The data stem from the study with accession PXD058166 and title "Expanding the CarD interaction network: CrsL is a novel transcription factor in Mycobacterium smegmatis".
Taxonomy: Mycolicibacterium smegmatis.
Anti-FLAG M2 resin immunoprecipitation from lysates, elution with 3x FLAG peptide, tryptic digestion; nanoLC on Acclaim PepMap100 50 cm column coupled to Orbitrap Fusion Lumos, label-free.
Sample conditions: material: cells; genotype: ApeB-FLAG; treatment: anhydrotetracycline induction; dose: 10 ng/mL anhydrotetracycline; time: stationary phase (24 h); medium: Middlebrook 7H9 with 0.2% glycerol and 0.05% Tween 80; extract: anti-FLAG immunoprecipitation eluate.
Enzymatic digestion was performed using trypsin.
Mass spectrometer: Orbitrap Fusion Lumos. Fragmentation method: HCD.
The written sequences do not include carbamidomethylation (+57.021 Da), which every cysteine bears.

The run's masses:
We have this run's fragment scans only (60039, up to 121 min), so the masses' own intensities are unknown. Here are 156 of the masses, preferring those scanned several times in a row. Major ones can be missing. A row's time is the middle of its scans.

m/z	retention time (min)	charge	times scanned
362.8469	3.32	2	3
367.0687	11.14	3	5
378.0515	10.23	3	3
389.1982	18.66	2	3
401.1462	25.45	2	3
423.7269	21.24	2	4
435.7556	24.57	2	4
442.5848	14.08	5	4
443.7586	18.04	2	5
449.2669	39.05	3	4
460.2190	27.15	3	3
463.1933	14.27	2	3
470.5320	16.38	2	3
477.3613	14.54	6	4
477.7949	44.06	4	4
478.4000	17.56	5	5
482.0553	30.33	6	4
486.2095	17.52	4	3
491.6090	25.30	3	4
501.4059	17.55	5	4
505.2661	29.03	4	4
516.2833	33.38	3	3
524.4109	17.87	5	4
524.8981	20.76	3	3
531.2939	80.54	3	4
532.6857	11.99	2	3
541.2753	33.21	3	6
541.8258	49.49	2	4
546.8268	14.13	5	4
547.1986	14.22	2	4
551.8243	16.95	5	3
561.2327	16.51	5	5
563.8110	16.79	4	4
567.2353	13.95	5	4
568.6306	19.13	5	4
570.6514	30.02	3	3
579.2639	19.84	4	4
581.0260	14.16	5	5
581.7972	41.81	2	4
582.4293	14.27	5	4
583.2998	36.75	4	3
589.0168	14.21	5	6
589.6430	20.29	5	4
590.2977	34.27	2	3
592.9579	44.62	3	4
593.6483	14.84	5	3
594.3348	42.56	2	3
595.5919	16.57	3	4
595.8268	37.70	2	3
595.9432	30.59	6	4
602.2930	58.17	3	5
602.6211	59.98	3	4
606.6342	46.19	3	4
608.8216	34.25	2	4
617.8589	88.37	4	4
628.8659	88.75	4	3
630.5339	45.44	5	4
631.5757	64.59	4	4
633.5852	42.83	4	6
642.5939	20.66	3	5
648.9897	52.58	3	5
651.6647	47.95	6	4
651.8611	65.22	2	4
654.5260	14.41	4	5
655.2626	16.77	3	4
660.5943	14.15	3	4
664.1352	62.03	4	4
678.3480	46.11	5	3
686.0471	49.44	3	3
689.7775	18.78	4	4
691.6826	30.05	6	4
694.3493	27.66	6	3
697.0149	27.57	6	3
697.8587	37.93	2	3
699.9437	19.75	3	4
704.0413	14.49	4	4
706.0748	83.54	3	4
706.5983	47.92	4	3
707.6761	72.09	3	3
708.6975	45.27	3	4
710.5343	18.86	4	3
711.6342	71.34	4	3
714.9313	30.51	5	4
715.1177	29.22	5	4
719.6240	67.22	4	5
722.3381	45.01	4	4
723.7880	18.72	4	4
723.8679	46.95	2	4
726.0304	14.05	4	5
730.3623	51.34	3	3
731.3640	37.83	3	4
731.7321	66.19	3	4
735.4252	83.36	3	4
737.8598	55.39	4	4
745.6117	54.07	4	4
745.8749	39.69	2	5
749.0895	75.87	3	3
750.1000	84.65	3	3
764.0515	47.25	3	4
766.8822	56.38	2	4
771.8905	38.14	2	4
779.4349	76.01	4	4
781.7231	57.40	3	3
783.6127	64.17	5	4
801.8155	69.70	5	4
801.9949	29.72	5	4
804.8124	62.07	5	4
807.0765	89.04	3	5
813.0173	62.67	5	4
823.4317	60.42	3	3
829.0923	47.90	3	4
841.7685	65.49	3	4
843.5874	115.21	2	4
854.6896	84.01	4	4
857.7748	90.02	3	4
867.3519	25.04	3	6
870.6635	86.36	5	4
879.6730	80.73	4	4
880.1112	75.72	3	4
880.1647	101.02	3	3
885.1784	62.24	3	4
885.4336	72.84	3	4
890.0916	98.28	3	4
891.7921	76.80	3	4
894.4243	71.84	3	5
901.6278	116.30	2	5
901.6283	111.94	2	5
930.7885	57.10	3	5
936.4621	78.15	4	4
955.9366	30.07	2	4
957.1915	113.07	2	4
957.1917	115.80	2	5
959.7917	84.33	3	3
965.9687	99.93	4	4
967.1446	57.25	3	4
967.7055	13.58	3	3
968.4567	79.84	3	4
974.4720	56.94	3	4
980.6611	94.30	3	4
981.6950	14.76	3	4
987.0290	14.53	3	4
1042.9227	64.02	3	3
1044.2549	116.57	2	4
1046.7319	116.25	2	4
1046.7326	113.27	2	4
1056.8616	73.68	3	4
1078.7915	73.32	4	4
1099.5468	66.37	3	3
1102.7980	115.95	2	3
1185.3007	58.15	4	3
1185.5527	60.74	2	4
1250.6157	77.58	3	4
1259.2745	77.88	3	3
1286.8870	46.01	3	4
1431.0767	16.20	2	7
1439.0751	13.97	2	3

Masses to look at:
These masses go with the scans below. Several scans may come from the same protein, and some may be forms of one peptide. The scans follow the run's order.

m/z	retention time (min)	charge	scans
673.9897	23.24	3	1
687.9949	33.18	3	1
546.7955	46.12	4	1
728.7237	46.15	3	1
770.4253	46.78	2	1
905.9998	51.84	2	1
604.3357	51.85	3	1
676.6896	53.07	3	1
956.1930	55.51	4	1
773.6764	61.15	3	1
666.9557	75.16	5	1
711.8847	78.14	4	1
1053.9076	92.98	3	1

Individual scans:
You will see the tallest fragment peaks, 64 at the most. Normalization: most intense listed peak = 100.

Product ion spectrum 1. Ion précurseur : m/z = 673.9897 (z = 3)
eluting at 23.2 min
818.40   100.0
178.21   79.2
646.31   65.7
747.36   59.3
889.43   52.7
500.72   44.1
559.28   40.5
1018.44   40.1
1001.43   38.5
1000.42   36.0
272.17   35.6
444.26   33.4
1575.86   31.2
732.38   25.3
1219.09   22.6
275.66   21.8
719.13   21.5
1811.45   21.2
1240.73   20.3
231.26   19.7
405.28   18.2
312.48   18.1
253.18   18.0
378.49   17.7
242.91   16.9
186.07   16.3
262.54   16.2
Top hit: TASDRAAEESIAATSDATPR
Match confidence: 0.90
Protein: Morphological differentiation-associated protein (MSMEG_6173, A0R5F5)
Identified fragments: y2 (272.17), y4 (444.26), b10-H2O²⁺ (500.72), y5 (559.28), y6 (646.31), y7 (747.36), y8 (818.40), y9 (889.43), b10-H2O (1000.42), b10-H2O isotope (1001.43), b10 (1018.44)

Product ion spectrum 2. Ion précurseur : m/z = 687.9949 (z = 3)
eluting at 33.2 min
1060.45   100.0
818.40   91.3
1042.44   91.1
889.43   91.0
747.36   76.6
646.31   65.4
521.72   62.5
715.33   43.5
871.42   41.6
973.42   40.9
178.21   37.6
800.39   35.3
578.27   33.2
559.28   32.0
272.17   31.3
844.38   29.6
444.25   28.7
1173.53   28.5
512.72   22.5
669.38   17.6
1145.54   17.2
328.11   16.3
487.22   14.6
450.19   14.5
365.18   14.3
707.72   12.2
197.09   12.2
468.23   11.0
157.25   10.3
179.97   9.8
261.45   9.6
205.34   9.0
Relative to scan 1, the neutral mass is about 42.02 Da heavier. Recurring here: scan 1's y2, y4, y5, y6, y7, y8 and y9. Shifted by that mass: scan 1's b10 to 1060.45.
Top hit: (ac)-TASDRAAEESIAATSDATPR
Match confidence: 0.99
Protein: Morphological differentiation-associated protein (MSMEG_6173, A0R5F5)
Identified fragments: b2-H2O (197.09), y2 (272.17), y7-H2O²⁺ (365.18), y4 (444.25), b9²⁺ (487.22), b10-H2O²⁺ (521.72), y5 (559.28), b11-H2O²⁺ (578.27), y6 (646.31), b7 (715.33), y7 (747.36), y8-H2O (800.39), y8 (818.40), b8 (844.38), y9-H2O (871.42), y9 (889.43), b9 (973.42), b10-H2O (1042.44), b10 (1060.45), a11 (1145.54), b11 (1173.53)

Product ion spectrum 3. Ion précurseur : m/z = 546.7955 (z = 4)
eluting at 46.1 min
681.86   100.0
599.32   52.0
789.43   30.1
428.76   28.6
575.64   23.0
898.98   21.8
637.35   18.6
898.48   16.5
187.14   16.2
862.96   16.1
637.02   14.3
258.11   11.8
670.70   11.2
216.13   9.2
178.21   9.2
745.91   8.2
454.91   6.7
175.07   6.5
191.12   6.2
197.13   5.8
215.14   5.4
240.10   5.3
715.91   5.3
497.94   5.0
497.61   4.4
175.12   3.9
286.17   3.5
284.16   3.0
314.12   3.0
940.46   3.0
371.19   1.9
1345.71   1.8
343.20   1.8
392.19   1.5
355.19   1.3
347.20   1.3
Top hit: SSTLAFSKPFFDQGLLNRR
Match confidence: 0.99
Protein: Morphological differentiation-associated protein (MSMEG_6173, A0R5F5)
Identified fragments: b2 (175.07), y1 (175.12), int TL-CO (187.14), int TL-H2O (197.13), int TL (215.14), int SK (216.13), b3-H2O (258.11), y7³⁺ (286.17), b4-H2O (371.19), int PFF (392.19), y7²⁺ (428.76), y11³⁺ (454.91), y12³⁺ (497.61), y12³⁺ isotope (497.94), y14³⁺ (575.64), y15³⁺ (599.32), y16³⁺ (637.02), y16³⁺ isotope (637.35), y17³⁺ (670.70), y11²⁺ (681.86), y12²⁺ (745.91), y13²⁺ (789.43), y14²⁺ (862.96), y15²⁺ (898.48), y15²⁺ isotope (898.98), y11-NH3 (1345.71)

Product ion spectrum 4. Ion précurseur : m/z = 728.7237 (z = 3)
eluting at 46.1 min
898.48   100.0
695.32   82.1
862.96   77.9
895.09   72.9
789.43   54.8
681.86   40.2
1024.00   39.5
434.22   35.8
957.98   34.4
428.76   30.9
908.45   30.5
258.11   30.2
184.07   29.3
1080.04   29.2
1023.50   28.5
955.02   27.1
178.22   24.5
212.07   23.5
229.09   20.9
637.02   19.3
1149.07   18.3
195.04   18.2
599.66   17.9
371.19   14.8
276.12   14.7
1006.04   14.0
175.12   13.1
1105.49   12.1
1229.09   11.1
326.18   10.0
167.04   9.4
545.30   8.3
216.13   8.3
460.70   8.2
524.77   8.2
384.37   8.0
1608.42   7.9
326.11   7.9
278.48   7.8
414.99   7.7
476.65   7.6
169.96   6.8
Same neutral mass as scan 3, in a different charge state and at about the same time. Shared peaks include scan 3's y1, y7²⁺, y11²⁺, y13²⁺, y14²⁺, y15²⁺ and y16³⁺.
Top hit: SSTLAFSKPFFDQGLLNRR
Match confidence: 0.90
Protein: Morphological differentiation-associated protein (MSMEG_6173, A0R5F5)
Identified fragments: y1 (175.12), b3-H2O (258.11), b3 (276.12), b4-H2O (371.19), y7²⁺ (428.76), y16³⁺ (637.02), y11²⁺ (681.86), y13²⁺ (789.43), y14²⁺ (862.96), y15²⁺ (898.48), y16²⁺ (955.02)

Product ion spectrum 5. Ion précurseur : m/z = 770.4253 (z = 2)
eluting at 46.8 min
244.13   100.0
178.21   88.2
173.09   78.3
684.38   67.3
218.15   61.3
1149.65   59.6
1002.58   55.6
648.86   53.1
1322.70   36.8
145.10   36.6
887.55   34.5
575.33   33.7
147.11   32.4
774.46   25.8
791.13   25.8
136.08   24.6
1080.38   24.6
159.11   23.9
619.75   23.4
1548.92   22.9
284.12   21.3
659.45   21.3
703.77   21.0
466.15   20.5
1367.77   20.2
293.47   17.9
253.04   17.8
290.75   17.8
Top hit: TAAFFDLDKTVIAK
Match confidence: 0.99
Protein: Morphological differentiation-associated protein (MSMEG_6173, A0R5F5)
Identified fragments: a2 (145.10), y1 (147.11), b2 (173.09), y2 (218.15), b3 (244.13), y10²⁺ (575.33), y11²⁺ (648.86), y6 (659.45), y12²⁺ (684.38), y7 (774.46), y8 (887.55), y9 (1002.58), y10 (1149.65), b12 (1322.70), y12 (1367.77)

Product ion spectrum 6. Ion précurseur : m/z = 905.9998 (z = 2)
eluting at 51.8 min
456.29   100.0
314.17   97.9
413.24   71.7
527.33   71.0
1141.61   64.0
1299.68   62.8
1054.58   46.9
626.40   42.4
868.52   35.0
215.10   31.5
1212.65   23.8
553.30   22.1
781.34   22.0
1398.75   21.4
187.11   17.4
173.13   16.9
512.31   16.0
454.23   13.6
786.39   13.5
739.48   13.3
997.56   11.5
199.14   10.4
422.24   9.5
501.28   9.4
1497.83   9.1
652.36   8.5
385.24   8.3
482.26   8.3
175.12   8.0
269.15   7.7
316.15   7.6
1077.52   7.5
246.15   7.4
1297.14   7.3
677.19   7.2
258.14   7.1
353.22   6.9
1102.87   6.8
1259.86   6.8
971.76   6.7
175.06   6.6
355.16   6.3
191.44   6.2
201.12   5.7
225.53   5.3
Top hit: DVVVVSASGEEIVAPIAR
Match confidence: 0.99
Protein: Morphological differentiation-associated protein (MSMEG_6173, A0R5F5)
Identified fragments: y1 (175.12), a2 (187.11), int VV (199.14), b2 (215.10), y2 (246.15), int VSA (258.14), b3 (314.17), int APIA (353.22), a4 (385.24), b4 (413.24), y4 (456.29), b5 (512.31), y5 (527.33), y6 (626.40), b7-H2O (652.36), y7 (739.48), y8 (868.52), y9 (997.56), y10 (1054.58), y11 (1141.61), y12 (1212.65), y13 (1299.68), y14 (1398.75)

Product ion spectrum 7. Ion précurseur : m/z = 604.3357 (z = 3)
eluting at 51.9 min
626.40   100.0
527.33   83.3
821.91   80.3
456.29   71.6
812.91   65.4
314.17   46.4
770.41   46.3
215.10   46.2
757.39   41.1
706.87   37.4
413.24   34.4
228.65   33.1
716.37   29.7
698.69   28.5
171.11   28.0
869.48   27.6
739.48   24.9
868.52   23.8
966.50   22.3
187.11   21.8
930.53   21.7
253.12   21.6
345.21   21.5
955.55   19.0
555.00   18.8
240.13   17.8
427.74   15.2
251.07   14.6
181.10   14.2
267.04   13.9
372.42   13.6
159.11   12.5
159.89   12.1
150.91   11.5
Same neutral mass as scan 6, in a different charge state and at about the same time. Shared peaks include scan 6's b2, b3, b4, y4, y5, y6, y7 and y8.
Top hit: DVVVVSASGEEIVAPIAR
Match confidence: 0.90
Protein: Morphological differentiation-associated protein (MSMEG_6173, A0R5F5)
Identified fragments: int VA (171.11), a2 (187.11), b2 (215.10), y4²⁺ (228.65), b3 (314.17), b4 (413.24), y4 (456.29), y5 (527.33), y6 (626.40), y7 (739.48), y8 (868.52)

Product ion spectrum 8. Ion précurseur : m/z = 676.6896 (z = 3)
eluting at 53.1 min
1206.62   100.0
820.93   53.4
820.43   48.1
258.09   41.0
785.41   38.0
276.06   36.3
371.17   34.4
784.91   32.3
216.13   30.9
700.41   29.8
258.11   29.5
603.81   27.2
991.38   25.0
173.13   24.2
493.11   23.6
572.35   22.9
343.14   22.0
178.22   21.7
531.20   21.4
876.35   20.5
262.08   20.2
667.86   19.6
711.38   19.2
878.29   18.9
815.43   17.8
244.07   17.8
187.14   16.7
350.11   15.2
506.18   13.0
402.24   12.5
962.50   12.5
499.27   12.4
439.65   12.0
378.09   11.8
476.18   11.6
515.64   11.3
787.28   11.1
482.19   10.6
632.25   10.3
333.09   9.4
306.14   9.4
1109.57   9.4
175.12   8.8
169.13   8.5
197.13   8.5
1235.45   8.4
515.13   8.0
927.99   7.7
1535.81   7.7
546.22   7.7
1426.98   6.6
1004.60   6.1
Compared with scan 4, the neutral mass is about 156.10 Da lighter. Shared peaks include scan 4's y1. Moved by the same mass, divided by the ion's charge: that scan's y11²⁺ to 603.81 (y10²⁺ here), y13²⁺ to 711.38 (y12²⁺ here), y14²⁺ to 784.91 (y13²⁺ here), y15²⁺ to 820.43 (y14²⁺ here).
Top hit: SSTLAFSKPFFDQGLLNR
Match confidence: 0.99
Protein: Morphological differentiation-associated protein (MSMEG_6173, A0R5F5)
Identified fragments: y1 (175.12), b3-H2O (258.11), int AFS (306.14), y3 (402.24), y5 (572.35), y10²⁺ (603.81), y11²⁺ (667.86), y6 (700.41), y12²⁺ (711.38), y13²⁺ (784.91), y13²⁺ isotope (785.41), y7 (815.43), y14²⁺ (820.43), y14²⁺ isotope (820.93), y8 (962.50), y9 (1109.57), y10 (1206.62)

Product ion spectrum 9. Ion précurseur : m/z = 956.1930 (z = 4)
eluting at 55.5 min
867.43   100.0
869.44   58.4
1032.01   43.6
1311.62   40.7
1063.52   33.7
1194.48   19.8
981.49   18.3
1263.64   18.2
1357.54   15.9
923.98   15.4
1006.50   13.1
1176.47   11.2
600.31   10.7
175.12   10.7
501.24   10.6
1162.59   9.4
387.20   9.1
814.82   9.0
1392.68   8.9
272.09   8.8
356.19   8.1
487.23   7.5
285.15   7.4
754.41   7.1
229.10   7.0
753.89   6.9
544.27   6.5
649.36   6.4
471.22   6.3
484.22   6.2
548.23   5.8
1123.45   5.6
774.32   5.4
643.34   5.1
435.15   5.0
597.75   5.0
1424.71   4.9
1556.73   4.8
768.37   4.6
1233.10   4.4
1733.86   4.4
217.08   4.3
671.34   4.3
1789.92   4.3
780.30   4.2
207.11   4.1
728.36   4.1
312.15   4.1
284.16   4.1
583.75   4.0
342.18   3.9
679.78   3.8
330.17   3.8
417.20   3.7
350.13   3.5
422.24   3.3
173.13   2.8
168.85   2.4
Top hit: EGYALEHCYAYSDSITDLPMLETVGHPTAVNPDR
Match confidence: 0.99
Protein: Morphological differentiation-associated protein (MSMEG_6173, A0R5F5)
Identified fragments: y1 (175.12), int TD (217.08), int PM (229.10), int AVN (285.15), int ITD-H2O (312.15), int ITD (330.17), int LPM (342.18), b3 (350.13), y3 (387.20), int DSIT (417.20), int PMLE (471.22), y4 (501.24), b10²⁺ (597.75), y5 (600.31), y6 (671.34), b13²⁺ (780.30), b14-H2O²⁺ (814.82), y16²⁺ (867.43), y8 (869.44), y17²⁺ (923.98), y18²⁺ (981.49), y9 (1006.50), y19²⁺ (1032.01), y10 (1063.52), b9 (1123.45), y11 (1162.59), b10-H2O (1176.47), b10 (1194.48), y23²⁺ (1233.10), y12 (1263.64), b11 (1357.54), y13 (1392.68), y16 (1733.86)

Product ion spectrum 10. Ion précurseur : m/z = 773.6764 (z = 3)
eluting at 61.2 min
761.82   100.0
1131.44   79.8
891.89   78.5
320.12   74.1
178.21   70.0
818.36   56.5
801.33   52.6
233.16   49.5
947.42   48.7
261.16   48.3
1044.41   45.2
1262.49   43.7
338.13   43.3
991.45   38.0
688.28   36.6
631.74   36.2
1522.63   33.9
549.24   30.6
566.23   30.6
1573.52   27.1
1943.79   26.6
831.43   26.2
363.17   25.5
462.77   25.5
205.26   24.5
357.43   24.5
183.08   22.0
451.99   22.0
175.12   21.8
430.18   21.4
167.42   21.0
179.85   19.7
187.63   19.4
Top hit: SSYAQFLFLMSGADHDQMDR
Match confidence: 0.99
Protein: Morphological differentiation-associated protein (MSMEG_6173, A0R5F5)
Identified fragments: y1 (175.12), int FL-CO (233.16), int FL (261.16), b3-H2O (320.12), b3 (338.13), int YAQ (363.17), y4 (549.24), y10²⁺ (566.23), y11²⁺ (631.74), y12²⁺ (688.28), y13²⁺ (761.82), y6 (801.33), y14²⁺ (818.36), y15²⁺ (891.89), y16-NH3²⁺ (947.42), y17²⁺ (991.45), y9 (1044.41), y10 (1131.44), y11 (1262.49), y13 (1522.63)

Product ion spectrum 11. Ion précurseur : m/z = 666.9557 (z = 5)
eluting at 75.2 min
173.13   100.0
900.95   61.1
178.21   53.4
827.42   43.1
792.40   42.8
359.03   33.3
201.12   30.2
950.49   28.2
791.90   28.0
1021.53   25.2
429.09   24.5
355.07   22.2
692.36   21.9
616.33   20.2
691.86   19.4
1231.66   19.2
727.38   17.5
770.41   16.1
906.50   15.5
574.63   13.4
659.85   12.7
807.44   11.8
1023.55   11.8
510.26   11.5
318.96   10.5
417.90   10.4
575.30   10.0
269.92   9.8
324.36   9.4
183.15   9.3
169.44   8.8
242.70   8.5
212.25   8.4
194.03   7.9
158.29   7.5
Top hit: SIVGETLHGIVDPLVFAEAAELIADHKLCGR
Match confidence: 0.90
Protein: Morphological differentiation-associated protein (MSMEG_6173, A0R5F5)
Identified fragments: a2 (173.13), b2 (201.12), b13²⁺ (659.85), y12²⁺ (691.86), y12²⁺ isotope (692.36), y13²⁺ (727.38), y6 (770.41), y14²⁺ (791.90), y14²⁺ isotope (792.40), y15²⁺ (827.42), y16²⁺ (900.95), y17²⁺ (950.49)

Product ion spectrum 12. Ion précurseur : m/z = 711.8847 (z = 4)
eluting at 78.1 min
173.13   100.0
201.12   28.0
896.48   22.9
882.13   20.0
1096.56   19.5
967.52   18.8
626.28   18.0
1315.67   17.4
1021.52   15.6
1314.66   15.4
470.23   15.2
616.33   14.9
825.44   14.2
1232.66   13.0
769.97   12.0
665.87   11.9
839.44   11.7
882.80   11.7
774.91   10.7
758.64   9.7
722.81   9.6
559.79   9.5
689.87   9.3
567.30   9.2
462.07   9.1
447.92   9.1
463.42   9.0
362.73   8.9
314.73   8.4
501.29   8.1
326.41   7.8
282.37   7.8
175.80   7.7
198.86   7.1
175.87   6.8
Top hit: SIVGETLHGIVDPLVFAEAAELIADHK
Match confidence: 0.90
Protein: Morphological differentiation-associated protein (MSMEG_6173, A0R5F5)
Identified fragments: a2 (173.13), b2 (201.12), y4 (470.23), y7 (825.44), y25³⁺ (882.13), y8 (896.48), y9 (967.52), y10 (1096.56), y12 (1314.66), y12 isotope (1315.67)

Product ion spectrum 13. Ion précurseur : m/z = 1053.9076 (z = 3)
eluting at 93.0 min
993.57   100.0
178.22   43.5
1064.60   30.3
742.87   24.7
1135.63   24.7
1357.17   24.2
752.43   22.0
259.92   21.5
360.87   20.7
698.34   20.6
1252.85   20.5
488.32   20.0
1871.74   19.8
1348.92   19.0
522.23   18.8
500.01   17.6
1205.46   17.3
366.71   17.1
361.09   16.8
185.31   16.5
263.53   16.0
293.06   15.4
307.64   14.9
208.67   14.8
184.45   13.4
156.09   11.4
Top hit: DRFPAPSGAAVATTAAVGISALAAGALTYSLLR
Match confidence: 0.60
Runners-up: something unlisted (0.40)
Protein: Morphological differentiation-associated protein (MSMEG_6173, A0R5F5), if the peptide is right
Identified fragments: y4 (488.32), b15-H2O²⁺ (698.34), b16²⁺ (742.87), y6 (752.43), y9 (993.57), y10 (1064.60), y11 (1135.63)

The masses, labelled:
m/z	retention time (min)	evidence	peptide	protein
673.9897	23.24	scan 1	TASDRAAEESIAATSDATPR	Morphological differentiation-associated protein (A0R5F5)
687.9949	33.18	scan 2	(ac)-TASDRAAEESIAATSDATPR	Morphological differentiation-associated protein (A0R5F5)
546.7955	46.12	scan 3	SSTLAFSKPFFDQGLLNRR	Morphological differentiation-associated protein (A0R5F5)
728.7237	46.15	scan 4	SSTLAFSKPFFDQGLLNRR	Morphological differentiation-associated protein (A0R5F5)
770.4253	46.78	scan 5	TAAFFDLDKTVIAK	Morphological differentiation-associated protein (A0R5F5)
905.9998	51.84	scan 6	DVVVVSASGEEIVAPIAR	Morphological differentiation-associated protein (A0R5F5)
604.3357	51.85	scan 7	DVVVVSASGEEIVAPIAR	Morphological differentiation-associated protein (A0R5F5)
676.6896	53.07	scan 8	SSTLAFSKPFFDQGLLNR	Morphological differentiation-associated protein (A0R5F5)
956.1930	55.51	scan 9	EGYALEHCYAYSDSITDLPMLETVGHPTAVNPDR	Morphological differentiation-associated protein (A0R5F5)
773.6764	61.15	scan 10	SSYAQFLFLMSGADHDQMDR	Morphological differentiation-associated protein (A0R5F5)
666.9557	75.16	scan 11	SIVGETLHGIVDPLVFAEAAELIADHKLCGR	Morphological differentiation-associated protein (A0R5F5)
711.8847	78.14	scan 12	SIVGETLHGIVDPLVFAEAAELIADHK	Morphological differentiation-associated protein (A0R5F5)
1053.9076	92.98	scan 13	DRFPAPSGAAVATTAAVGISALAAGALTYSLLR (uncertain)	Morphological differentiation-associated protein (A0R5F5), if the peptide is right

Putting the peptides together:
- Scans 1, 2, 3, 4, 5, 6, 7, 8, 9, 10, 11 and 12: 9 peptides of Morphological differentiation-associated protein (MSMEG_6173, A0R5F5). These scans cover residues 6-25, 34-66, 71-90, 109-157 and 200-233 of its 293 residues. Scan 13 may belong here too.